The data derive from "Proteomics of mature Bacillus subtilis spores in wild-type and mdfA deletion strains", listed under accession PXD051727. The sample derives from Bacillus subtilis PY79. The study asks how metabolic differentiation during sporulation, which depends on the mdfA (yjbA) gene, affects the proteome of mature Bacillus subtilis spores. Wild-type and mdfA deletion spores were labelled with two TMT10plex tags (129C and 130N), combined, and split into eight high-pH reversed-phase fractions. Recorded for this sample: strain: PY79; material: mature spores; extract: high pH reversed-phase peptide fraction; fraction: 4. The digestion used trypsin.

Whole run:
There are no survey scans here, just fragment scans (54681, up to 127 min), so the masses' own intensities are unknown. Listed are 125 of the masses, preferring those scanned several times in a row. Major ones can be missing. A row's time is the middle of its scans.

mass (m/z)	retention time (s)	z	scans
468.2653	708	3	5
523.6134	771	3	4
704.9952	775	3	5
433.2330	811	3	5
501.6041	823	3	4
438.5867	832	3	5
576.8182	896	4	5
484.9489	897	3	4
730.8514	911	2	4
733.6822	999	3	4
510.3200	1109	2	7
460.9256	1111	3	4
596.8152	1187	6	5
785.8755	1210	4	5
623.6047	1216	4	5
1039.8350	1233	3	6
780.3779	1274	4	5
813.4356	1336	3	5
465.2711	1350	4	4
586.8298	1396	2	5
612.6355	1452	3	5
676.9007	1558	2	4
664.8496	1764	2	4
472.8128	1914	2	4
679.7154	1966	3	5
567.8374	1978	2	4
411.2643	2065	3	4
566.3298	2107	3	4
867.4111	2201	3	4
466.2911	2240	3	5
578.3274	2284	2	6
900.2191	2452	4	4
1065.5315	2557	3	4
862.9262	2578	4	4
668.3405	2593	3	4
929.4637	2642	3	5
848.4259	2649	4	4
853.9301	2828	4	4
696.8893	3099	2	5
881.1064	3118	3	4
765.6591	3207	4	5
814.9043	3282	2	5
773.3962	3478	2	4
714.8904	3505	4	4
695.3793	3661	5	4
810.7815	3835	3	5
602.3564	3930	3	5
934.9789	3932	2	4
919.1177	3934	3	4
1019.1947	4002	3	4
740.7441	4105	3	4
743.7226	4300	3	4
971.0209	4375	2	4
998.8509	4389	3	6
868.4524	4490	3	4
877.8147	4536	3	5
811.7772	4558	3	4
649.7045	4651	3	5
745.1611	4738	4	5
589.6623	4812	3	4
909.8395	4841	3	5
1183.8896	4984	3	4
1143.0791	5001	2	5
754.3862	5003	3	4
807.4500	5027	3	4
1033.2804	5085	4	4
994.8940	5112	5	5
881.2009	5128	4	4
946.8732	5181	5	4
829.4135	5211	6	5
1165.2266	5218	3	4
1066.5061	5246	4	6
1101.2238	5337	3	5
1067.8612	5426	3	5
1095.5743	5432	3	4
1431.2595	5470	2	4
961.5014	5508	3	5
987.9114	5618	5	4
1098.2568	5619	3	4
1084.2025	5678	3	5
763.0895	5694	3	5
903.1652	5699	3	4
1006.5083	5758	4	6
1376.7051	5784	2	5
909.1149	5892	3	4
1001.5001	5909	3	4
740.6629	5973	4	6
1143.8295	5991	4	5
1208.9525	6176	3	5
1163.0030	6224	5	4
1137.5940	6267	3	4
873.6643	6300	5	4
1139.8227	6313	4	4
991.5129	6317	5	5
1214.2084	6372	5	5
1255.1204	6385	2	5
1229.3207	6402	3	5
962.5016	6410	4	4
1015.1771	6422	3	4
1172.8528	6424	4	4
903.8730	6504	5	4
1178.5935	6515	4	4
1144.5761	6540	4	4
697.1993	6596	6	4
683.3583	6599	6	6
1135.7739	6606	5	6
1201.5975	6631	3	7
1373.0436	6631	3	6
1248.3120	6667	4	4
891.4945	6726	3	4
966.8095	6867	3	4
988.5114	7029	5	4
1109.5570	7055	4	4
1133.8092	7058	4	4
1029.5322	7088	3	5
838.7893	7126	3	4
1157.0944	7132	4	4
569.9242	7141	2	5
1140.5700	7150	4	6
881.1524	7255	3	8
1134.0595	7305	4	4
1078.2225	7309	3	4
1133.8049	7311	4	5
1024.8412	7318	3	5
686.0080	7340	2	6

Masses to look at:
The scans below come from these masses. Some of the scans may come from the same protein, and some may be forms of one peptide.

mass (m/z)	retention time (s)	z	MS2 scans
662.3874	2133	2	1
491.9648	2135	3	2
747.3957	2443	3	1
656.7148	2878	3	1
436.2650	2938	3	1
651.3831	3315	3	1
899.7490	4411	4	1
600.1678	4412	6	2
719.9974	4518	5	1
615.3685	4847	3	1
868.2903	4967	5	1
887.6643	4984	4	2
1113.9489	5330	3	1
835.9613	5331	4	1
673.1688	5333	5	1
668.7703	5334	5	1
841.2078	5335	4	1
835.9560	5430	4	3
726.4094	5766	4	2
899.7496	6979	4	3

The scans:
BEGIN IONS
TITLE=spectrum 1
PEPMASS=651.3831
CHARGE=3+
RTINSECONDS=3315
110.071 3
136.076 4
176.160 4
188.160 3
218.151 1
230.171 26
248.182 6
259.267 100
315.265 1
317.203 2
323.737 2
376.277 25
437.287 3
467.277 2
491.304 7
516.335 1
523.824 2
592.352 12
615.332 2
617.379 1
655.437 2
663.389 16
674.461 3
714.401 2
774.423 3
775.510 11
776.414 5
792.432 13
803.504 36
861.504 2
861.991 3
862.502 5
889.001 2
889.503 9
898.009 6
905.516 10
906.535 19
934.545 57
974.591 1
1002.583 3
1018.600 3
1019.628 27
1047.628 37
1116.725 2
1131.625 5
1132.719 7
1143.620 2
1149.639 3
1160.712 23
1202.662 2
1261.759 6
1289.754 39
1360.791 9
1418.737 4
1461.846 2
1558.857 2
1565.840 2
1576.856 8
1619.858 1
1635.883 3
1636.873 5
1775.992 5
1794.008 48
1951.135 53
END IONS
Peptide: [TMT6plex]-SK[TMT6plex]EMILEATDK[TMT6plex]
Posterior probability: 0.99
Fragment ions: intact tag = 230.17; b1 = 317.20; y1 = 376.28; y2 = 491.30; y3 = 592.35; y4 = 663.39; b2 = 674.46; y5-H2O = 774.42; a3 = 775.51; y5 = 792.43; b3 = 803.50; y6 = 905.52; b4 = 934.55; y7 = 1018.60; a5 = 1019.63; b5 = 1047.63; y8-H2O = 1131.63; a6 = 1132.72; y8 = 1149.64; b6 = 1160.71; a7 = 1261.76; b7 = 1289.75; b8 = 1360.79; b9 = 1461.85; b10-H2O = 1558.86; b10 = 1576.86

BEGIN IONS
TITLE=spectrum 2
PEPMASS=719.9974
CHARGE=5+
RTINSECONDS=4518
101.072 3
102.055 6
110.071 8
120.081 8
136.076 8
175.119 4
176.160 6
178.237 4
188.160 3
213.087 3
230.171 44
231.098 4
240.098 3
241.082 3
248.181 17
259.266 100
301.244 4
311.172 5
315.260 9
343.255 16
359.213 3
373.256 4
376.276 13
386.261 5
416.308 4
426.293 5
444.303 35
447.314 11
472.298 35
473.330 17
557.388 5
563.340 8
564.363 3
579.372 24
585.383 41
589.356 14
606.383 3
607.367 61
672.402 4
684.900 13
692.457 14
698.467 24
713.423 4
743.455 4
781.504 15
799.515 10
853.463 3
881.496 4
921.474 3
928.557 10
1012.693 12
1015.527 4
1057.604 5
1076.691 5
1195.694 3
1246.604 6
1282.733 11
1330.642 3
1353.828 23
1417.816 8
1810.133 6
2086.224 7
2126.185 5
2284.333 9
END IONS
Peptide: [TMT6plex]-LELLTEEQFNEM[Oxidation]VK[TMT6plex]PEDM[Oxidation]VK[TMT6plex]PK[TMT6plex]
Posterior probability: 0.90
Fragment ions: imm(Q) = 101.07; imm(E) = 102.06; imm(F) = 120.08; intact tag = 230.17; a1 = 315.26; b1 = 343.26; y1 = 376.28; a2 = 444.30; b2 = 472.30; y2 = 473.33; a3 = 557.39; b3 = 585.38; b4 = 698.47; b5-H2O = 781.50; b5 = 799.52; b6 = 928.56; y5-CH4SO = 1012.69; b7 = 1057.60; y5 = 1076.69; y8 = 1417.82; y12-CH4SO = 2086.22

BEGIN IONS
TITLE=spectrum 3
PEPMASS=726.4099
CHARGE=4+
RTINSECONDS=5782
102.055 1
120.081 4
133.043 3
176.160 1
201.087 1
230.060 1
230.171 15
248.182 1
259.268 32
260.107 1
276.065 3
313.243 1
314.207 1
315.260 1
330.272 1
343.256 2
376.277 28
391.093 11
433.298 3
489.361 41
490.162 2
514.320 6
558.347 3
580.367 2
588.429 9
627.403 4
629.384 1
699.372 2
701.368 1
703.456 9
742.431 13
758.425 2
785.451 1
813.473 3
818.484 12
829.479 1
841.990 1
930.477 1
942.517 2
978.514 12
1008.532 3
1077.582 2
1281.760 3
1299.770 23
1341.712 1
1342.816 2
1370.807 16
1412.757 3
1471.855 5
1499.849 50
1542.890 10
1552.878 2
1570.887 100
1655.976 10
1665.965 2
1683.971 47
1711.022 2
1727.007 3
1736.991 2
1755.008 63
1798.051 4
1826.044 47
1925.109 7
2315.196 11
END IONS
Peptide: [TMT6plex]-LGNLDAEK[TMT6plex]AEAIAAVC[Carbamidomethyl]DDVLK[TMT6plex]
Posterior probability: 0.99
Fragment ions: imm(E) = 102.06; imm(C(cam)) = 133.04; internal-AE = 201.09; intact tag = 230.17; internal-VC[Carbamidomethyl] = 260.11; internal-C[Carbamidomethyl]D = 276.07; a1 = 315.26; b1 = 343.26; y1 = 376.28; internal-C[Carbamidomethyl]DD = 391.09; y2 = 489.36; internal-VC[Carbamidomethyl]DD = 490.16; b3 = 514.32; internal-AEK[TMT6plex] = 558.35; y3 = 588.43; b4 = 627.40; internal-AEK[TMT6plex]A = 629.38; y4 = 703.46; b5 = 742.43; b6 = 813.47; y5 = 818.48; b7 = 942.52; y6 = 978.51; y7 = 1077.58; b8-H2O = 1281.76; b8 = 1299.77; a9 = 1342.82; b9 = 1370.81; a10 = 1471.86; b10 = 1499.85; a11 = 1542.89; b11-H2O = 1552.88; b11 = 1570.89; a12 = 1655.98; b12-H2O = 1665.97; b12 = 1683.97; a13 = 1727.01; b13-H2O = 1736.99; b13 = 1755.01; a14 = 1798.05; b14 = 1826.04; b15 = 1925.11; b18 = 2315.20

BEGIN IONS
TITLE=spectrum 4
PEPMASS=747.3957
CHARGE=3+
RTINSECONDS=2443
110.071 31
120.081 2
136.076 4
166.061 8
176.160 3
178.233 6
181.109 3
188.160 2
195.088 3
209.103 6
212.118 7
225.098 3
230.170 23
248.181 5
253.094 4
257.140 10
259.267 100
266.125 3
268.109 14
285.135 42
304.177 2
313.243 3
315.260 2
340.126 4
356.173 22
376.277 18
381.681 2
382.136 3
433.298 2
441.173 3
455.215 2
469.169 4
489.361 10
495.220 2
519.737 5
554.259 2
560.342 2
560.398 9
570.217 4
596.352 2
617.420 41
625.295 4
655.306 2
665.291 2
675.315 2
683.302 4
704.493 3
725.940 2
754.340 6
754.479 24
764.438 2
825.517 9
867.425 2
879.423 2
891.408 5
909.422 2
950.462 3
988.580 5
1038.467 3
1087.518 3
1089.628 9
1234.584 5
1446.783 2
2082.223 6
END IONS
Peptide: FHALTSHDEITYAHGALK[TMT6plex]
Posterior probability: 0.99
Fragment ions: imm(H) = 110.07; imm(F) = 120.08; imm(Y) = 136.08; internal-HA-CO = 181.11; internal-HG = 195.09; internal-HA = 209.10; internal-SH = 225.10; intact tag = 230.17; internal-HD = 253.09; a2 = 257.14; internal-AHG = 266.13; b2 = 285.14; internal-SHD = 340.13; b3 = 356.17; y1 = 376.28; internal-HDE = 382.14; internal-TSHD = 441.17; b8++ = 455.22; internal-SHDE = 469.17; y2 = 489.36; internal-HDEI = 495.22; b9++ = 519.74; y3 = 560.40; y4 = 617.42; y5 = 754.48; y6 = 825.52; b8-H2O = 891.41; b8 = 909.42; y7 = 988.58; b9 = 1038.47; y8 = 1089.63; b11-H2O = 1234.58; y11 = 1446.78

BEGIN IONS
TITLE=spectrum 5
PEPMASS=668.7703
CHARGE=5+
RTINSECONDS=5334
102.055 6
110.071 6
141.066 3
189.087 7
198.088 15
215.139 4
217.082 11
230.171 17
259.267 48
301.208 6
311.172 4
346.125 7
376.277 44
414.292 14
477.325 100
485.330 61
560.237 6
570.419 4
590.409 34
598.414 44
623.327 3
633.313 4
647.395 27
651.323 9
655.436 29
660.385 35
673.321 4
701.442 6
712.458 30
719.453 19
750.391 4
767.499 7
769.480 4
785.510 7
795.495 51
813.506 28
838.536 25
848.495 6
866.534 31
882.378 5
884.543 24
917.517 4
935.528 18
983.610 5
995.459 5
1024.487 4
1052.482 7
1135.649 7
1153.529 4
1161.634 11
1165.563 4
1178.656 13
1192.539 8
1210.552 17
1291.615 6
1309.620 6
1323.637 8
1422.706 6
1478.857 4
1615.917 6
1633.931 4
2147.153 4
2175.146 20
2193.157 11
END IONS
Peptide: [TMT6plex]-ALAIGGTAVGTGINAHPEFGELVSEEITK[TMT6plex]
Posterior probability: 0.99
Fragment ions: imm(E) = 102.06; imm(H) = 110.07; internal-SE-CO = 189.09; internal-IT = 215.14; internal-SE = 217.08; intact tag = 230.17; b1 = 301.21; internal-SEE = 346.13; y1 = 376.28; b2 = 414.29; y2 = 477.33; b3 = 485.33; internal-PEFGE = 560.24; a4 = 570.42; y3 = 590.41; b4 = 598.41; b5 = 655.44; internal-PEFGEL = 673.32; y4-H2O = 701.44; b6 = 712.46; y4 = 719.45; a7 = 785.51; b7-H2O = 795.50; b7 = 813.51; y5 = 848.50; b8-H2O = 866.53; b8 = 884.54; y6-H2O = 917.52; y6 = 935.53; b9 = 983.61; b15-H2O = 1478.86; b16-H2O = 1615.92; b16 = 1633.93; b21-H2O = 2175.15; b21 = 2193.16

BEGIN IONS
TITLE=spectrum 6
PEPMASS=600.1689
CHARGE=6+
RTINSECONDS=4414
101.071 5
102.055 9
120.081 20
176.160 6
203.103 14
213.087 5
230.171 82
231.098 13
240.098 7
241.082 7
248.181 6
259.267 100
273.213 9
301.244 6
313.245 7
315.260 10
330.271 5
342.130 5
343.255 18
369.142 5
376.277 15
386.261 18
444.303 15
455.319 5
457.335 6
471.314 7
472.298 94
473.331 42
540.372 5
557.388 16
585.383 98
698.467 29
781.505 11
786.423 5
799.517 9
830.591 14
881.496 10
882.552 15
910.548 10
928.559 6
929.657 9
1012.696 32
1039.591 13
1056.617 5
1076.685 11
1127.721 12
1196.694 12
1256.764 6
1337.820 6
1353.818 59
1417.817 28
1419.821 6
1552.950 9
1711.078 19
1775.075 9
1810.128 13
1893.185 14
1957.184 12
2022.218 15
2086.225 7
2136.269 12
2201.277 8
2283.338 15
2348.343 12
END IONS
The same neutral mass as scan 2, at another charge, but 2 min earlier. Shared peaks include that scan's b3, b4, b5, b6, y1, y2, y5 and y8.
Peptide: [TMT6plex]-LELLTEEQFNEM[Oxidation]VK[TMT6plex]PEDM[Oxidation]VK[TMT6plex]PK[TMT6plex]
Posterior probability: 0.98
Fragment ions: imm(Q) = 101.07; imm(E) = 102.06; imm(F) = 120.08; internal-TE-CO = 203.10; internal-TE-H2O = 213.09; intact tag = 230.17; internal-TE = 231.10; a1 = 315.26; internal-PED = 342.13; b1 = 343.26; y1 = 376.28; a2 = 444.30; y2-H2O = 455.32; internal-VK[TMT6plex] = 457.34; b2 = 472.30; y2 = 473.33; a3 = 557.39; b3 = 585.38; b4 = 698.47; b5-H2O = 781.51; b5 = 799.52; y3 = 830.59; b6-H2O = 910.55; b6 = 928.56; y4 = 929.66; y5-CH4SO = 1012.70; b7-H2O = 1039.59; y5 = 1076.69; y6-CH4SO = 1127.72; y7-CH4SO = 1256.76; y8-CH4SO = 1353.82; y8 = 1417.82; y9-CH4SO = 1711.08; y9 = 1775.08; y11-CH4SO = 1957.18; y12-CH4SO = 2086.23

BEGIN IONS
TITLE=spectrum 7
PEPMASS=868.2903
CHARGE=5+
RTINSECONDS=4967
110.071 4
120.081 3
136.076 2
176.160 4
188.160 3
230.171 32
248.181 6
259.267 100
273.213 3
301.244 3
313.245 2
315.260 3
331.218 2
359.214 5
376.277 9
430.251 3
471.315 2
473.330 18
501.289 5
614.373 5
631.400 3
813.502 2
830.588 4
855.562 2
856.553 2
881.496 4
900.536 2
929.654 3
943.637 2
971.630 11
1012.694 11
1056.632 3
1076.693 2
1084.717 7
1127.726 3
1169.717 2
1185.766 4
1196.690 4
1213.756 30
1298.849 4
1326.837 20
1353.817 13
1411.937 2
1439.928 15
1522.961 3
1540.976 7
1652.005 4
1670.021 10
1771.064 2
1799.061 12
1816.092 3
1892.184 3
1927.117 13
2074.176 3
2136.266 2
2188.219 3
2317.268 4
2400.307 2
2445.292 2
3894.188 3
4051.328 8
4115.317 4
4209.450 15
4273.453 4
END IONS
Compared with scan 6, the neutral mass is about 741.45 Da heavier. The peaks in common include scan 6's y1, y2, y3, y4 and y5. Shifted by that mass: that scan's b1 to 1084.72 (b6 here), b2 to 1213.76 (b7 here), b3 to 1326.84 (b8 here), b4 to 1439.93 (b9 here), b5 to 1540.98 (b10 here).
Peptide: [TMT6plex]-EAALK[TMT6plex]LELLTEEQFNEM[Oxidation]VK[TMT6plex]PEDM[Oxidation]VK[TMT6plex]PK[TMT6plex]
Posterior probability: 0.99
Fragment ions: imm(F) = 120.08; intact tag = 230.17; a1 = 331.22; b1 = 359.21; y1 = 376.28; b2 = 430.25; y2 = 473.33; b3 = 501.29; b4 = 614.37; y3 = 830.59; y4 = 929.65; a5 = 943.64; b5 = 971.63; y5-CH4SO = 1012.69; y5 = 1076.69; b6 = 1084.72; y6-CH4SO = 1127.73; a7 = 1185.77; b7 = 1213.76; a8 = 1298.85; b8 = 1326.84; y8-CH4SO = 1353.82; a9 = 1411.94; b9 = 1439.93; b10-H2O = 1522.96; b10 = 1540.98; b11-H2O = 1652.01; b11 = 1670.02; a12 = 1771.06; b12 = 1799.06; b13 = 1927.12; b14 = 2074.18; b15 = 2188.22; b16 = 2317.27; b17-CH4SO = 2400.31

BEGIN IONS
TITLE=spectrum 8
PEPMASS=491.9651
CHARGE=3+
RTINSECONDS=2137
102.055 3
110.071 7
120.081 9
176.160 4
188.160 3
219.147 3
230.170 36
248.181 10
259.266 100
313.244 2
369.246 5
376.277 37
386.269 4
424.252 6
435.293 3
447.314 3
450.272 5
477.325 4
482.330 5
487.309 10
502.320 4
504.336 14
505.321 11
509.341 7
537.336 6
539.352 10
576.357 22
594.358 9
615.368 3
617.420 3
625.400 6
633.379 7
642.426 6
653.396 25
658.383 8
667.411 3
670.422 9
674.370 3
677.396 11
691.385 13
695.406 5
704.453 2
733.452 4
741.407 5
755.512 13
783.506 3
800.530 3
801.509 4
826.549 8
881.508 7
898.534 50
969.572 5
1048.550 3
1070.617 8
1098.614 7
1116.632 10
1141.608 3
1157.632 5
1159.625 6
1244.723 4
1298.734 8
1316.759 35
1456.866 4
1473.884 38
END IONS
Peptide: [TMT6plex]-RLGNLDAEK[TMT6plex]
Posterior probability: 0.99
Fragment ions: imm(E) = 102.06; intact tag = 230.17; y1 = 376.28; b1 = 386.27; b2-NH3 = 482.33; y2-H2O = 487.31; y2 = 505.32; b3-NH3 = 539.35; y3 = 576.36; a4 = 642.43; b4-NH3 = 653.40; b4 = 670.42; y4 = 691.39; a5 = 755.51; b5 = 783.51; b6-NH3 = 881.51; b6 = 898.53; b7 = 969.57; y8-H2O = 1070.62; b8 = 1098.61; p = 1473.88
Likely interfering peptide: [TMT6plex]-HGLGTFEQK[TMT6plex] (3+), giving b2 = 424.25; y2 = 504.34; b3 = 537.34; b4 = 594.36; y3 = 633.38; b5 = 695.41

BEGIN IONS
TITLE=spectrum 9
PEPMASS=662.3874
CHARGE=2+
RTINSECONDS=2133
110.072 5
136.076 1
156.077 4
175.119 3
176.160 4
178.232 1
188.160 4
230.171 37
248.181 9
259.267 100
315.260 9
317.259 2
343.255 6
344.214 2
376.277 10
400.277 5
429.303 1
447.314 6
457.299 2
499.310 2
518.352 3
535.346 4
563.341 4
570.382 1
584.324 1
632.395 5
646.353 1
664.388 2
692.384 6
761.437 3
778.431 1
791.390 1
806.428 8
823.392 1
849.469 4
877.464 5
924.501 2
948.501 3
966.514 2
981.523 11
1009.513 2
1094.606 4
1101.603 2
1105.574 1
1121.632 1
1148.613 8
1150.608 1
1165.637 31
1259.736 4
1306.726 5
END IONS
Peptide: [TMT6plex]-IGYENAAK[TMT6plex]
Posterior probability: 0.99
Fragment ions: imm(Y) = 136.08; intact tag = 230.17; a1 = 315.26; b1 = 343.26; y1 = 376.28; b2 = 400.28; y2-H2O = 429.30; y2 = 447.31; y3 = 518.35; a3 = 535.35; b3 = 563.34; y4 = 632.40; a4 = 664.39; b4 = 692.38; y5 = 761.44; a5 = 778.43; b5 = 806.43; a6 = 849.47; b6 = 877.46; y6 = 924.50; b7 = 948.50; y7 = 981.52

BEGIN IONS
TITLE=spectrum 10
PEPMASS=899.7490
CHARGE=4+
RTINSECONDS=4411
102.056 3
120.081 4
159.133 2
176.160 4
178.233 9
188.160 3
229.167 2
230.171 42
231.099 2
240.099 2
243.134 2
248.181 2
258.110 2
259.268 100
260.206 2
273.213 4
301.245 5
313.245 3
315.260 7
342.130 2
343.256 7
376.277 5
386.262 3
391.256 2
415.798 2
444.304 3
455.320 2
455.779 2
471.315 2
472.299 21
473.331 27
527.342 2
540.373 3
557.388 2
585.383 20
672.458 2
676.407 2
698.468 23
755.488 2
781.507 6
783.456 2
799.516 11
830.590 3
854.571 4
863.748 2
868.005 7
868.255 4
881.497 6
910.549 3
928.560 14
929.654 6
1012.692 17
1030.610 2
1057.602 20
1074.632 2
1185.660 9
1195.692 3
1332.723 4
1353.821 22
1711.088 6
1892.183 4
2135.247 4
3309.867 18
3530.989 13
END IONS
The same neutral mass as scan 6, at another charge and at about the same time. The peaks in common include that scan's b3, b4, b5, b6, y1, y2, y3 and y4.
Peptide: [TMT6plex]-LELLTEEQFNEM[Oxidation]VK[TMT6plex]PEDM[Oxidation]VK[TMT6plex]PK[TMT6plex]
Posterior probability: 0.99
Fragment ions: imm(E) = 102.06; imm(F) = 120.08; intact tag = 230.17; a1 = 315.26; internal-PED = 342.13; b1 = 343.26; y1 = 376.28; y3++ = 415.80; a2 = 444.30; y2-H2O = 455.32; b2 = 472.30; y2 = 473.33; a3 = 557.39; b3 = 585.38; b4 = 698.47; b5-H2O = 781.51; b5 = 799.52; y3 = 830.59; b6-H2O = 910.55; b6 = 928.56; y4 = 929.65; y5-CH4SO = 1012.69; b7 = 1057.60; b8 = 1185.66; b9 = 1332.72; y8-CH4SO = 1353.82; y9-CH4SO = 1711.09

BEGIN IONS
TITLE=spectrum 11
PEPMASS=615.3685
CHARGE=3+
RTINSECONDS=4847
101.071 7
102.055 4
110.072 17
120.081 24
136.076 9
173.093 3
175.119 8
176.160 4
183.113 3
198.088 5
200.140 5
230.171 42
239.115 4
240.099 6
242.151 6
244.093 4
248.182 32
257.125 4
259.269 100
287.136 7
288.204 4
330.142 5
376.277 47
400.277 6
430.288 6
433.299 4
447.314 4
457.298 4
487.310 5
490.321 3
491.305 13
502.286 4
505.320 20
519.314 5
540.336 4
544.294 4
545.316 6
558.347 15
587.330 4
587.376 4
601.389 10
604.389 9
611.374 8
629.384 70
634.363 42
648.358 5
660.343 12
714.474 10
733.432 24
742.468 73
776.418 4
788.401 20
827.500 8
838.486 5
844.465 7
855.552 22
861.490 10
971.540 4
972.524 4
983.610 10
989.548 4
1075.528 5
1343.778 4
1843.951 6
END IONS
Peptide: [TMT6plex]-GIGTALLQQVEEK[TMT6plex]
Posterior probability: 0.99
Fragment ions: imm(Q) = 101.07; imm(E) = 102.06; internal-TA = 173.09; intact tag = 230.17; internal-LQ = 242.15; internal-QQ = 257.13; y1 = 376.28; b2 = 400.28; b3 = 457.30; y2-H2O = 487.31; y2 = 505.32; b4-H2O = 540.34; b4 = 558.35; a5 = 601.39; b5-H2O = 611.37; b5 = 629.38; y3 = 634.36; a6 = 714.47; y4 = 733.43; b6 = 742.47; y5-NH3 = 844.47; b7 = 855.55; y5 = 861.49; y6-H2O = 971.54; y6-NH3 = 972.52; b8 = 983.61; y6 = 989.55

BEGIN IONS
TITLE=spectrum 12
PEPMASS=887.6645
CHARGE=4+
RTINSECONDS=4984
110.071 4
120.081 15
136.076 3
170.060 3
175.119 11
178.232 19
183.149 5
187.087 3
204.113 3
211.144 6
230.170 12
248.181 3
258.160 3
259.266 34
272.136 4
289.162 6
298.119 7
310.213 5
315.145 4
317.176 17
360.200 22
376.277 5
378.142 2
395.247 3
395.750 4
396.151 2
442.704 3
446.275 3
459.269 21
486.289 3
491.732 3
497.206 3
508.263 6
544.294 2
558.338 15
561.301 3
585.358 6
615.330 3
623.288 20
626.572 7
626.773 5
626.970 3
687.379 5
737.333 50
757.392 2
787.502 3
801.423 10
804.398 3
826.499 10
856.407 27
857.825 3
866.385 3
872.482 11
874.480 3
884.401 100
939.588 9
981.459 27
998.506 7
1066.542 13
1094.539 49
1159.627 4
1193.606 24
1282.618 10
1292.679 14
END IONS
Peptide: [TMT6plex]-YDDNFPLVVWQTGSGTQSNM[Oxidation]NM[Oxidation]NEVVANR
Posterior probability: 0.99
Fragment ions: imm(F) = 120.08; imm(Y) = 136.08; y1 = 175.12; internal-PL-CO = 183.15; internal-PL = 211.14; intact tag = 230.17; y2-NH3 = 272.14; y2 = 289.16; internal-PLV = 310.21; internal-WQ = 315.15; y3 = 360.20; y4 = 459.27; b2 = 508.26; y5 = 558.34; b3 = 623.29; y6 = 687.38; b4 = 737.33; y7 = 801.42; a5 = 856.41; b5-H2O = 866.39; b5 = 884.40; b6 = 981.46; y9-CH4SO = 998.51; a7 = 1066.54; b7 = 1094.54; b8 = 1193.61; b9 = 1292.68

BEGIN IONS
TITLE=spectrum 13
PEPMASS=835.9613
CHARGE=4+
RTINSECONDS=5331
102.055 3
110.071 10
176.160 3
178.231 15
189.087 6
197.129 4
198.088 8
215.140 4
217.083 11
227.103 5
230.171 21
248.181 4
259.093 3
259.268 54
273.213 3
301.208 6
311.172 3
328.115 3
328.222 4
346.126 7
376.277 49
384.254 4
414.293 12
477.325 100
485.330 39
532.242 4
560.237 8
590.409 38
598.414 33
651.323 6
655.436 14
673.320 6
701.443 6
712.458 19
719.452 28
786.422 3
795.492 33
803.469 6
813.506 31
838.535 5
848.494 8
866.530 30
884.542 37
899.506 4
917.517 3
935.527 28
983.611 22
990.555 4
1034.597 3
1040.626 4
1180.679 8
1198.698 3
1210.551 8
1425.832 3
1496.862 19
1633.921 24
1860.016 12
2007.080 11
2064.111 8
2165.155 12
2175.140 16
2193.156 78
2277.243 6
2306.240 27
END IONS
Peptide: [TMT6plex]-ALAIGGTAVGTGINAHPEFGELVSEEITK[TMT6plex] picked at isotope +1
Posterior probability: 0.99
Fragment ions: imm(E) = 102.06; imm(H) = 110.07; internal-SE-CO = 189.09; internal-IT-H2O = 197.13; internal-IT = 215.14; internal-SE = 217.08; internal-PE = 227.10; intact tag = 230.17; internal-EE = 259.09; a1 = 273.21; b1 = 301.21; internal-SEE-H2O = 328.12; internal-SEE = 346.13; y1 = 376.28; b2 = 414.29; y2 = 477.33; b3 = 485.33; internal-PEFGE = 560.24; y3 = 590.41; b4 = 598.41; b5 = 655.44; internal-PEFGEL = 673.32; y4-H2O = 701.44; b6 = 712.46; y4 = 719.45; b7-H2O = 795.49; b7 = 813.51; y5 = 848.49; b8-H2O = 866.53; b8 = 884.54; y6-H2O = 917.52; y6 = 935.53; b9 = 983.61; y7 = 1034.60; b10 = 1040.63; b12 = 1198.70; b14 = 1425.83; b15 = 1496.86; b16 = 1633.92; b18 = 1860.02; b19 = 2007.08; b20 = 2064.11; a21 = 2165.16; b21-H2O = 2175.14; b21 = 2193.16; b22 = 2306.24

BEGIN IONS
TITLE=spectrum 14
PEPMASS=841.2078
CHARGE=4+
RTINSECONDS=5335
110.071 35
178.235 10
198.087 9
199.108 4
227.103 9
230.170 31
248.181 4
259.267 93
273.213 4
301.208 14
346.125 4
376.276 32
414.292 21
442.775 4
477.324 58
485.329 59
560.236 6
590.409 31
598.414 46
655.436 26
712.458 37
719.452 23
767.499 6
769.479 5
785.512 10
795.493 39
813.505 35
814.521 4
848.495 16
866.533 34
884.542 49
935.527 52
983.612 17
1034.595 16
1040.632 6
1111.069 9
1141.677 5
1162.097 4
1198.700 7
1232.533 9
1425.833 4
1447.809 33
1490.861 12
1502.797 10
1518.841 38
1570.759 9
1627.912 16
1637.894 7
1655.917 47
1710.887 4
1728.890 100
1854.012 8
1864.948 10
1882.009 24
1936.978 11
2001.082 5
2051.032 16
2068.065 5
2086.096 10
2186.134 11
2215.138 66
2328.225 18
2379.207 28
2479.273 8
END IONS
Compared with scan 5, this peptide measures about 21.99 Da heavier. The peaks in common include scan 5's b8, b9, y1, y2, y3, y4, y5 and y6. Moved by the same mass: that scan's b21 to 2215.14.
Peptide: [TMT6plex]-ALAIGGTAVGTGINAHPEFGELVSEEITK[TMT6plex], carrying a sodium ion in place of a proton (+21.982 Da) at an undetermined site
Posterior probability: 0.90
Fragment ions: imm(H) = 110.07; intact tag = 230.17; a1 = 273.21; b1 = 301.21; internal-SEE = 346.13; y1 = 376.28; b2 = 414.29; y2 = 477.32; b3 = 485.33; y3 = 590.41; b4 = 598.41; b5 = 655.44; b6 = 712.46; y4 = 719.45; a7 = 785.51; b7-H2O = 795.49; b7 = 813.51; y5 = 848.50; b8-H2O = 866.53; b8 = 884.54; y6 = 935.53; b9 = 983.61; y7 = 1034.60; b10 = 1040.63; y18++ = 1111.07; b11 = 1141.68; b12 = 1198.70; b14 = 1425.83; y13-H2O = 1710.89; y13 = 1728.89; a18 = 1854.01; b18 = 1882.01; y15 = 1936.98; y16 = 2051.03; b20 = 2086.10; b21 = 2215.14; b22 = 2328.23; y20 = 2379.21

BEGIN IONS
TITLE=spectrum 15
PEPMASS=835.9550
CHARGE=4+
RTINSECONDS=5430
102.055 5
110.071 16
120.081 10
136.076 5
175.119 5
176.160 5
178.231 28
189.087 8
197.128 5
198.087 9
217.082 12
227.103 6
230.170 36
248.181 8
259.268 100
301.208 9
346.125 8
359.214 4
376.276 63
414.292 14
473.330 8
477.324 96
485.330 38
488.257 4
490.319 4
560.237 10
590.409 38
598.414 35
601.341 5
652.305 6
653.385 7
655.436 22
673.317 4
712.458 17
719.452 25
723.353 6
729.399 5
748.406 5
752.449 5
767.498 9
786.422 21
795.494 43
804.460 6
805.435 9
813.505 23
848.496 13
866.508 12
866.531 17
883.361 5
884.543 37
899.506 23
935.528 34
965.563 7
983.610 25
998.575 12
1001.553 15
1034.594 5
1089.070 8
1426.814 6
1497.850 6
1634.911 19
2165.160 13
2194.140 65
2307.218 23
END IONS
Against scan 5, the neutral mass is about 0.98 Da heavier. Shared peaks include scan 5's b8, b9, y1, y2, y3, y4, y5 and y6. Moved by the same mass: scan 5's b16 to 1634.91, b21 to 2194.14.
Peptide: [TMT6plex]-ALAIGGTAVGTGIN[Deamidated]AHPEFGELVSEEITK[TMT6plex]
Posterior probability: 0.95
Fragment ions: imm(E) = 102.06; imm(H) = 110.07; imm(F) = 120.08; internal-SE-CO = 189.09; internal-SE = 217.08; internal-PE = 227.10; intact tag = 230.17; b1 = 301.21; internal-SEE = 346.13; y1 = 376.28; b2 = 414.29; y2 = 477.32; b3 = 485.33; internal-PEFGE = 560.24; y3 = 590.41; b4 = 598.41; b5 = 655.44; internal-PEFGEL = 673.32; b6 = 712.46; y4 = 719.45; b7-H2O = 795.49; y12++ = 805.44; b7 = 813.51; y5 = 848.50; b8-H2O = 866.53; b8 = 884.54; y6 = 935.53; b9 = 983.61; y7 = 1034.59; b21-NH3++ = 1089.07; b14 = 1426.81; b15 = 1497.85; b16 = 1634.91; b21 = 2194.14; b22 = 2307.22

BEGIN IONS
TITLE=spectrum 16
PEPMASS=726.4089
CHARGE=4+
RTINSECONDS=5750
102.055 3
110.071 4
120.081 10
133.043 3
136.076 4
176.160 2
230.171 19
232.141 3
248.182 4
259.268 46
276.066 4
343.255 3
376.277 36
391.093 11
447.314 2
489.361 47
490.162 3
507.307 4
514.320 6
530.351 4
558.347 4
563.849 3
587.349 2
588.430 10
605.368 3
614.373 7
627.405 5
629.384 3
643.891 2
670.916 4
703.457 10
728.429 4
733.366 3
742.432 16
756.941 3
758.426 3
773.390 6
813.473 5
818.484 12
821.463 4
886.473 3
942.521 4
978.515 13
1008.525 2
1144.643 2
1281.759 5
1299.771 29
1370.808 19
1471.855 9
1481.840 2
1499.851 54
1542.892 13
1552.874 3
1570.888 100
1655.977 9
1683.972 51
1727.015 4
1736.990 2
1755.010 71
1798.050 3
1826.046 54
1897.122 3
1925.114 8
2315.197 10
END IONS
Same precursor as scan 3. The peaks in common include scan 3's b15, b18, y1, y2, y3, y4, y5 and y6.
Peptide: [TMT6plex]-LGNLDAEK[TMT6plex]AEAIAAVC[Carbamidomethyl]DDVLK[TMT6plex]
Posterior probability: 0.99
Fragment ions: imm(E) = 102.06; imm(C(cam)) = 133.04; intact tag = 230.17; internal-C[Carbamidomethyl]D = 276.07; b1 = 343.26; y1 = 376.28; internal-C[Carbamidomethyl]DD = 391.09; y2 = 489.36; internal-VC[Carbamidomethyl]DD = 490.16; b3 = 514.32; internal-AEK[TMT6plex] = 558.35; y3 = 588.43; b4 = 627.41; internal-AEK[TMT6plex]A = 629.38; y4 = 703.46; b5 = 742.43; b6 = 813.47; y5 = 818.48; b7 = 942.52; y6 = 978.52; b8-H2O = 1281.76; b8 = 1299.77; b9 = 1370.81; a10 = 1471.86; b10-H2O = 1481.84; b10 = 1499.85; a11 = 1542.89; b11-H2O = 1552.87; b11 = 1570.89; a12 = 1655.98; b12 = 1683.97; a13 = 1727.02; b13-H2O = 1736.99; b13 = 1755.01; a14 = 1798.05; b14 = 1826.05; a15 = 1897.12; b15 = 1925.11; b18 = 2315.20

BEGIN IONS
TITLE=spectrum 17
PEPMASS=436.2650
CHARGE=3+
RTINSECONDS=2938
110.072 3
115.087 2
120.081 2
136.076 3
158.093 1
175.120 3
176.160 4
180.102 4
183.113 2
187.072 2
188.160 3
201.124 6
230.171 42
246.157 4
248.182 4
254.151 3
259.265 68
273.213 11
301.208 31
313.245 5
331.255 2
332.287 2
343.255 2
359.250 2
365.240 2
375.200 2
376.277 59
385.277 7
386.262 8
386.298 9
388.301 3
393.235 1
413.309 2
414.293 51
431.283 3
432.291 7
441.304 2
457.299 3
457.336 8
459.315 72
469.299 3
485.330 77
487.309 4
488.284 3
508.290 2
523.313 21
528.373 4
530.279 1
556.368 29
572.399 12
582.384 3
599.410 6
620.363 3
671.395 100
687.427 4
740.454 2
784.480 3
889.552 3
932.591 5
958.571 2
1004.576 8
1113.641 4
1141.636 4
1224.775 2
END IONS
Peptide: [TMT6plex]-ALAADLM[Oxidation]K[TMT6plex]
Posterior probability: 0.99
Fragment ions: internal-AD = 187.07; intact tag = 230.17; a1 = 273.21; b1 = 301.21; y1-NH3 = 359.25; y1 = 376.28; a2 = 386.30; b2 = 414.29; a3 = 457.34; y2-CH4SO = 459.32; b3 = 485.33; y2 = 523.31; a4 = 528.37; b4 = 556.37; y3-CH4SO = 572.40; b5 = 671.40; y4-CH4SO = 687.43; b6 = 784.48

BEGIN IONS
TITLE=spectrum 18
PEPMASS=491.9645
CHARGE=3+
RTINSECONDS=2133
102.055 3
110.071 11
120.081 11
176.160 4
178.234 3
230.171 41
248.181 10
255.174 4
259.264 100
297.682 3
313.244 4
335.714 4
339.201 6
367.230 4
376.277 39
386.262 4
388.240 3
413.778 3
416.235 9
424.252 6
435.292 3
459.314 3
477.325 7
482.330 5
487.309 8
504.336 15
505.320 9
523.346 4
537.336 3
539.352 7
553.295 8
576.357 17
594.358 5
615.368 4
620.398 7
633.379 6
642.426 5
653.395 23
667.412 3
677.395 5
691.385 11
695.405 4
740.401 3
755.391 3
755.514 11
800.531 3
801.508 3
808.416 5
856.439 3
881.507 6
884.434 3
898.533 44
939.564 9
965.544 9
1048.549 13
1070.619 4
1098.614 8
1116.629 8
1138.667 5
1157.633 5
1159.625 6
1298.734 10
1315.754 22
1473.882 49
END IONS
Same precursor as scan 8 and at about the same time. Shared peaks include that scan's b6, b8, y1, y2, y3 and y4.
Peptide: [TMT6plex]-RLGNLDAEK[TMT6plex]
Posterior probability: 0.99
Fragment ions: imm(E) = 102.06; intact tag = 230.17; b4++ = 335.71; y1 = 376.28; b2-NH3 = 482.33; y2-H2O = 487.31; y2 = 505.32; b3-NH3 = 539.35; y3 = 576.36; b4-NH3 = 653.40; y4 = 691.39; b6-NH3 = 881.51; b6 = 898.53; a8 = 1070.62; b8 = 1098.61; p = 1473.88
Likely interfering peptide: [TMT6plex]-HGLGTFEQK[TMT6plex] (3+), giving b2 = 424.25; y2 = 504.34; b3 = 537.34; b4 = 594.36; y3 = 633.38; b5 = 695.41

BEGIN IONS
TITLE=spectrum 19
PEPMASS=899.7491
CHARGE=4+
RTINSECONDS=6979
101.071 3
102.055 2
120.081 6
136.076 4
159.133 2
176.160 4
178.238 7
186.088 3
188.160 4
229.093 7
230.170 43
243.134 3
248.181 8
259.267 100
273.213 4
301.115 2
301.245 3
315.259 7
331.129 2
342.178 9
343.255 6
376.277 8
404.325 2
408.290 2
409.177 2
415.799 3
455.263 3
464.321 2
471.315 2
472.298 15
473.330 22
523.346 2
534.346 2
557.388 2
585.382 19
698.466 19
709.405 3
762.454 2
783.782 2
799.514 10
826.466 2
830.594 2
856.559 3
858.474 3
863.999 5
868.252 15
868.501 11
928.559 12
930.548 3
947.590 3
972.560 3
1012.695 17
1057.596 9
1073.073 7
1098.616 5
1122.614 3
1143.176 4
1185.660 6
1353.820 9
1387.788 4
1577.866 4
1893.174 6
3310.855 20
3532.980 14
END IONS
Same precursor as scan 10, but 43 min later. Recurring here: scan 10's b5, b6, b7, b8, y1, y2, y3 and y3++.
Peptide: [TMT6plex]-LELLTEEQFNEM[Oxidation]VK[TMT6plex]PEDM[Oxidation]VK[TMT6plex]PK[TMT6plex]
Posterior probability: 0.99
Fragment ions: imm(Q) = 101.07; imm(E) = 102.06; imm(F) = 120.08; intact tag = 230.17; a1 = 315.26; b1 = 343.26; y1 = 376.28; y3++ = 415.80; b2 = 472.30; y2 = 473.33; a3 = 557.39; b3 = 585.38; b4 = 698.47; y8++ = 709.41; b5 = 799.51; y3 = 830.59; b6 = 928.56; y5-CH4SO = 1012.70; b7 = 1057.60; b8 = 1185.66; y8-CH4SO = 1353.82

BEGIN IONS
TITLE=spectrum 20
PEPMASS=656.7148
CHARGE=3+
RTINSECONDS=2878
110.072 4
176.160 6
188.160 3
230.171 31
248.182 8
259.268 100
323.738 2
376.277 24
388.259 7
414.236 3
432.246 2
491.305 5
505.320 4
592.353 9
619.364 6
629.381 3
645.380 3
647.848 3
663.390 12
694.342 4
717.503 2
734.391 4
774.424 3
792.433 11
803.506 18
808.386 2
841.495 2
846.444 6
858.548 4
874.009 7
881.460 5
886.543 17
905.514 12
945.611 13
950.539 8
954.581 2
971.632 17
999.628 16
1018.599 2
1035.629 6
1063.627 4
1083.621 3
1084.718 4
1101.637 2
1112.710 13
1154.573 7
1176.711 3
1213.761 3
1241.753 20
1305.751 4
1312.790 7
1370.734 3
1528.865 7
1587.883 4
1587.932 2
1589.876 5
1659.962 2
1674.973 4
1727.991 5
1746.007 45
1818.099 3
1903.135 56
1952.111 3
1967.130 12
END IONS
Relative to scan 1, the neutral mass is about 16.00 Da heavier. The peaks in common include that scan's b3, y1, y2, y3, y4, y5, y6 and y7. Shifted by that mass: scan 1's b4 to 950.54, b5 to 1063.63, b6 to 1176.71, b7 to 1305.75.
Peptide: [TMT6plex]-SK[TMT6plex]EM[Oxidation]ILEATDK[TMT6plex]
Posterior probability: 0.99
Fragment ions: intact tag = 230.17; y1 = 376.28; y2 = 491.31; y3 = 592.35; y4-H2O = 645.38; y9++ = 647.85; y4 = 663.39; y5-H2O = 774.42; y5 = 792.43; b3 = 803.51; b4-CH4SO = 886.54; y6 = 905.51; b4 = 950.54; b5-CH4SO = 999.63; y7 = 1018.60; a5 = 1035.63; b5 = 1063.63; y8-CH4SO = 1101.64; b6-CH4SO = 1112.71; b6 = 1176.71; b7-CH4SO = 1241.75; b7 = 1305.75; b8-CH4SO = 1312.79; b10-CH4SO = 1528.87; y10-CH4SO = 1587.93

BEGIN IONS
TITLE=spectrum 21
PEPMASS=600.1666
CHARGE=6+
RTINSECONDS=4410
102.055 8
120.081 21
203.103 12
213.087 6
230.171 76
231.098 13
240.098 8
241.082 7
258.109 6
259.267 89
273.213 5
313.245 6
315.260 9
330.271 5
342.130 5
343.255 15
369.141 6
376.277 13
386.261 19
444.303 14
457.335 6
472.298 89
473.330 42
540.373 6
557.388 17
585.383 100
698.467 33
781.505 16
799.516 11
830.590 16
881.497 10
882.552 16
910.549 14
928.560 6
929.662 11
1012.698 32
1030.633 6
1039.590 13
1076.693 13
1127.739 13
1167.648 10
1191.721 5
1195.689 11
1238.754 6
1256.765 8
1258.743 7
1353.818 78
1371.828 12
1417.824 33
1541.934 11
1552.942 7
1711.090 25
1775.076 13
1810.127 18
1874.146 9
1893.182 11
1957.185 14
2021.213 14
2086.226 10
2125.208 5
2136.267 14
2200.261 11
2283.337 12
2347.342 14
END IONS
The same neutral mass as scan 2, at another charge, but 2 min earlier. Shared peaks include scan 2's b3, b4, b5, b6, y1, y2, y5 and y8.
Peptide: [TMT6plex]-LELLTEEQFNEM[Oxidation]VK[TMT6plex]PEDM[Oxidation]VK[TMT6plex]PK[TMT6plex]
Posterior probability: 0.99
Fragment ions: imm(E) = 102.06; imm(F) = 120.08; internal-TE-CO = 203.10; internal-TE-H2O = 213.09; intact tag = 230.17; internal-TE = 231.10; internal-EQ-H2O = 240.10; internal-EQ = 258.11; a1 = 315.26; internal-PED = 342.13; b1 = 343.26; y1 = 376.28; a2 = 444.30; internal-VK[TMT6plex] = 457.34; b2 = 472.30; y2 = 473.33; a3 = 557.39; b3 = 585.38; b4 = 698.47; b5-H2O = 781.51; b5 = 799.52; y3 = 830.59; b6-H2O = 910.55; b6 = 928.56; y4 = 929.66; y5-CH4SO = 1012.70; b7-H2O = 1039.59; y5 = 1076.69; b8-H2O = 1167.65; y6 = 1191.72; y7-CH4SO = 1256.77; y8-CH4SO = 1353.82; y8 = 1417.82; y9 = 1775.08; y10 = 1874.15; y11-CH4SO = 1957.19; y12-CH4SO = 2086.23; y13-CH4SO = 2200.26; y14-CH4SO = 2347.34

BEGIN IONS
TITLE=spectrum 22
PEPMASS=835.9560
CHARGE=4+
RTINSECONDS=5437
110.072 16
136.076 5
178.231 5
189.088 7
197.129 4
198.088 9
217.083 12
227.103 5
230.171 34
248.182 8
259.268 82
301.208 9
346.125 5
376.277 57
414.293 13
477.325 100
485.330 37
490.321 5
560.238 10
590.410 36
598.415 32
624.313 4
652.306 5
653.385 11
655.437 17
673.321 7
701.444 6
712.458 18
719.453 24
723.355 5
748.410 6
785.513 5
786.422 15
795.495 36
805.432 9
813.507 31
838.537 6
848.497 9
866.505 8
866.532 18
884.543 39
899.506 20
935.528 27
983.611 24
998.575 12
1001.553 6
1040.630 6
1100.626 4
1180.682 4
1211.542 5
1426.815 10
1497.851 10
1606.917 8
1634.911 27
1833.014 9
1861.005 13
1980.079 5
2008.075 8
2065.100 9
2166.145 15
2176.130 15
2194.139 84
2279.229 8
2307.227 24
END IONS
The same precursor as scan 15 and at about the same time. Shared peaks include that scan's b22, y1, y2, y3, y4, y5, y6 and y12++.
Peptide: [TMT6plex]-ALAIGGTAVGTGIN[Deamidated]AHPEFGELVSEEITK[TMT6plex]
Posterior probability: 0.95
Fragment ions: imm(H) = 110.07; internal-SE-CO = 189.09; internal-SE = 217.08; internal-PE = 227.10; intact tag = 230.17; b1 = 301.21; internal-SEE = 346.13; y1 = 376.28; b2 = 414.29; y2 = 477.33; b3 = 485.33; internal-PEFGE = 560.24; y3 = 590.41; b4 = 598.42; b5 = 655.44; internal-PEFGEL = 673.32; y4-H2O = 701.44; b6 = 712.46; y4 = 719.45; a7 = 785.51; b7-H2O = 795.50; y12++ = 805.43; b7 = 813.51; y5 = 848.50; b8-H2O = 866.53; b8 = 884.54; y6 = 935.53; b9 = 983.61; b10 = 1040.63; b14 = 1426.82; b15 = 1497.85; a16 = 1606.92; b16 = 1634.91; a18 = 1833.01; b18 = 1861.01; a19 = 1980.08; b19 = 2008.08; b20 = 2065.10; a21 = 2166.15; b21-H2O = 2176.13; b21 = 2194.14; a22 = 2279.23; b22 = 2307.23

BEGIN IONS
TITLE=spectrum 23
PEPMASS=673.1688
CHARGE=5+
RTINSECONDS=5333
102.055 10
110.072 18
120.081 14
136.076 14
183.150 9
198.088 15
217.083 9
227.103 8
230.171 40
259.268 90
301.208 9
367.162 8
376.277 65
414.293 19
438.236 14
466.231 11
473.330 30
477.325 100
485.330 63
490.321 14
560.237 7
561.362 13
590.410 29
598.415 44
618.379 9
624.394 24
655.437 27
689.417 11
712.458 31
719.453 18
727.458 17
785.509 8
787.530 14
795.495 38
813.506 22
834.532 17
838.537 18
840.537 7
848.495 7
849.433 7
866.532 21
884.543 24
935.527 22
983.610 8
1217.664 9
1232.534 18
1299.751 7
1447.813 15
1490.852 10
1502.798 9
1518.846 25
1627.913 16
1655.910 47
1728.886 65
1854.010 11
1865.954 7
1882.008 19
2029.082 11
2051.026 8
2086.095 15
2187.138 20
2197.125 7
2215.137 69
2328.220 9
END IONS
Same neutral mass as scan 14, in a different charge state and at about the same time. Recurring here: scan 14's y1, y2, y3, y4, y5, y6, y13 and y16.
Peptide: [TMT6plex]-ALAIGGTAVGTGINAHPEFGELVSEEITK[TMT6plex], carrying a sodium ion in place of a proton (+21.982 Da) at an undetermined site
Posterior probability: 0.90
Fragment ions: imm(E) = 102.06; imm(H) = 110.07; imm(F) = 120.08; internal-SE = 217.08; intact tag = 230.17; b1 = 301.21; y1 = 376.28; b2 = 414.29; y2 = 477.33; b3 = 485.33; y3 = 590.41; b4 = 598.42; b5 = 655.44; b6 = 712.46; y4 = 719.45; a7 = 785.51; b7-H2O = 795.50; b7 = 813.51; y5 = 848.50; b8-H2O = 866.53; b8 = 884.54; y6 = 935.53; b9 = 983.61; y13 = 1728.89; a18 = 1854.01; y14 = 1865.95; b18 = 1882.01; b19 = 2029.08; y16 = 2051.03; b20 = 2086.10; a21 = 2187.14; b21-H2O = 2197.13; b21 = 2215.14; b22 = 2328.22

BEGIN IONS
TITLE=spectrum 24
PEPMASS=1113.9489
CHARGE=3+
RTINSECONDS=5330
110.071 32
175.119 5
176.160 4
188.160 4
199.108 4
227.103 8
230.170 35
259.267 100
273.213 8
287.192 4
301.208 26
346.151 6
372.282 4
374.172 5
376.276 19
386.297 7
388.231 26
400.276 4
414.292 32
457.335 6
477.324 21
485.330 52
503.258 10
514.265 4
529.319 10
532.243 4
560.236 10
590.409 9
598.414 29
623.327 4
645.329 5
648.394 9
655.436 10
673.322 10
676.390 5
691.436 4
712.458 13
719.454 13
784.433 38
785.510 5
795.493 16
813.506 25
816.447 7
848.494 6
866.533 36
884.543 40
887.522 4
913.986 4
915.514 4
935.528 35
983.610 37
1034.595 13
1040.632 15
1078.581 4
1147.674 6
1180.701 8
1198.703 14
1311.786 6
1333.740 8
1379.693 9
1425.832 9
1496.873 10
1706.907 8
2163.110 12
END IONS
The same neutral mass as scan 5, at another charge and at about the same time. The peaks in common include scan 5's b8, b9, y1, y2, y3, y4, y5 and y6.
Peptide: [TMT6plex]-ALAIGGTAVGTGINAHPEFGELVSEEITK[TMT6plex]
Posterior probability: 0.99
Fragment ions: imm(H) = 110.07; internal-PE-CO = 199.11; internal-PE = 227.10; intact tag = 230.17; a1 = 273.21; y3-NH3++ = 287.19; b1 = 301.21; internal-PEF = 374.17; y1 = 376.28; a2 = 386.30; b2 = 414.29; a3 = 457.34; y2 = 477.32; b3 = 485.33; internal-PEFGE = 560.24; y3 = 590.41; b4 = 598.41; b5 = 655.44; internal-PEFGEL = 673.32; b6 = 712.46; y4 = 719.45; a7 = 785.51; b7-H2O = 795.49; b7 = 813.51; y5 = 848.49; b8-H2O = 866.53; b8 = 884.54; y6 = 935.53; b9 = 983.61; y7 = 1034.60; b10 = 1040.63; y8 = 1147.67; b12-H2O = 1180.70; b12 = 1198.70; b13 = 1311.79; y10 = 1333.74; b14 = 1425.83; b15 = 1496.87; y13 = 1706.91

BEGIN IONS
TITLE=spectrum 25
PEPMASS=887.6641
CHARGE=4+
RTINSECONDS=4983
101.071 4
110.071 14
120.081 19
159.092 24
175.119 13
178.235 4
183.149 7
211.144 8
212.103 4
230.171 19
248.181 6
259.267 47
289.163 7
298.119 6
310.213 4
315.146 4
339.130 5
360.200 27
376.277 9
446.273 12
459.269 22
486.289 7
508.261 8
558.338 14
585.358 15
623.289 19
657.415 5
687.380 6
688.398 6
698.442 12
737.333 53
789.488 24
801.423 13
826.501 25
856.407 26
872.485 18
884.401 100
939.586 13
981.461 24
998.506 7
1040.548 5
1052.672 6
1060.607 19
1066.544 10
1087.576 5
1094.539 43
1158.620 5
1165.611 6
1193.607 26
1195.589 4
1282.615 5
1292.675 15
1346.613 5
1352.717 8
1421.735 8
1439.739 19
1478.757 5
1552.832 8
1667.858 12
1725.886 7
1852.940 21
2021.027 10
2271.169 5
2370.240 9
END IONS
Same precursor as scan 12 and at about the same time. The peaks in common include scan 12's b9, y1, y2, y3, y4, y5, y6 and y7.
Peptide: [TMT6plex]-YDDNFPLVVWQTGSGTQSNM[Oxidation]NM[Oxidation]NEVVANR
Posterior probability: 0.99
Fragment ions: imm(Q) = 101.07; imm(F) = 120.08; imm(W) = 159.09; y1 = 175.12; internal-PL-CO = 183.15; internal-PL = 211.14; intact tag = 230.17; y2 = 289.16; internal-PLV = 310.21; internal-WQ = 315.15; y3 = 360.20; y4 = 459.27; b2 = 508.26; y5 = 558.34; b3 = 623.29; y6 = 687.38; b4 = 737.33; y7 = 801.42; a5 = 856.41; b5 = 884.40; b6 = 981.46; y9-CH4SO = 998.51; a7 = 1066.54; b7 = 1094.54; a8 = 1165.61; b8 = 1193.61; b9 = 1292.68; y12-CH4SO = 1346.61; b10 = 1478.76

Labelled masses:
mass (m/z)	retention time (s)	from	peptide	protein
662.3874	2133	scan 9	[TMT6plex]-IGYENAAK[TMT6plex]	fumC
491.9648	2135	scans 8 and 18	[TMT6plex]-RLGNLDAEK[TMT6plex]	fumC
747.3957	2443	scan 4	FHALTSHDEITYAHGALK[TMT6plex]	fumC
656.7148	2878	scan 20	[TMT6plex]-SK[TMT6plex]EM[Oxidation]ILEATDK[TMT6plex]	fumC
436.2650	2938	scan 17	[TMT6plex]-ALAADLM[Oxidation]K[TMT6plex]	fumC
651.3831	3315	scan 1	[TMT6plex]-SK[TMT6plex]EMILEATDK[TMT6plex]	fumC
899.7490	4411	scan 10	[TMT6plex]-LELLTEEQFNEM[Oxidation]VK[TMT6plex]PEDM[Oxidation]VK[TMT6plex]PK[TMT6plex]	fumC
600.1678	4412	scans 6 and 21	[TMT6plex]-LELLTEEQFNEM[Oxidation]VK[TMT6plex]PEDM[Oxidation]VK[TMT6plex]PK[TMT6plex]	fumC
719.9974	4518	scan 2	[TMT6plex]-LELLTEEQFNEM[Oxidation]VK[TMT6plex]PEDM[Oxidation]VK[TMT6plex]PK[TMT6plex]	fumC
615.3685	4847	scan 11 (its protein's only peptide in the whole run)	[TMT6plex]-GIGTALLQQVEEK[TMT6plex]	ydhI (rests on one peptide)
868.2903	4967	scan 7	[TMT6plex]-EAALK[TMT6plex]LELLTEEQFNEM[Oxidation]VK[TMT6plex]PEDM[Oxidation]VK[TMT6plex]PK[TMT6plex]	fumC
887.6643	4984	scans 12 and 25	[TMT6plex]-YDDNFPLVVWQTGSGTQSNM[Oxidation]NM[Oxidation]NEVVANR	fumC
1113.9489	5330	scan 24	[TMT6plex]-ALAIGGTAVGTGINAHPEFGELVSEEITK[TMT6plex]	fumC
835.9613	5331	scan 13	[TMT6plex]-ALAIGGTAVGTGINAHPEFGELVSEEITK[TMT6plex] picked at isotope +1	fumC
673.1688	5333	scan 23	[TMT6plex]-ALAIGGTAVGTGINAHPEFGELVSEEITK[TMT6plex] with a sodium ion in place of a proton (+21.982 Da); the site is not settled	fumC
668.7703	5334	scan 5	[TMT6plex]-ALAIGGTAVGTGINAHPEFGELVSEEITK[TMT6plex]	fumC
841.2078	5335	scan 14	[TMT6plex]-ALAIGGTAVGTGINAHPEFGELVSEEITK[TMT6plex] + a sodium ion in place of a proton (+21.982 Da) (site open)	fumC
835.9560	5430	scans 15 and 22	[TMT6plex]-ALAIGGTAVGTGIN[Deamidated]AHPEFGELVSEEITK[TMT6plex]	fumC
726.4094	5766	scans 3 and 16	[TMT6plex]-LGNLDAEK[TMT6plex]AEAIAAVC[Carbamidomethyl]DDVLK[TMT6plex]	fumC
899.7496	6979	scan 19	[TMT6plex]-LELLTEEQFNEM[Oxidation]VK[TMT6plex]PEDM[Oxidation]VK[TMT6plex]PK[TMT6plex]	fumC

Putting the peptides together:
- Scans 1, 2, 3, 4, 5, 6, 7, 8, 9, 10, 12, 13, 14, 15, 16, 17, 18, 19, 20, 21, 22, 23, 24 and 25: 10 peptides of Fumarate hydratase class II (fumC, P07343). These scans cover residues 60-81, 84-112, 209-219, 222-250, 263-288, 414-421 and 435-461 of its 462 residues.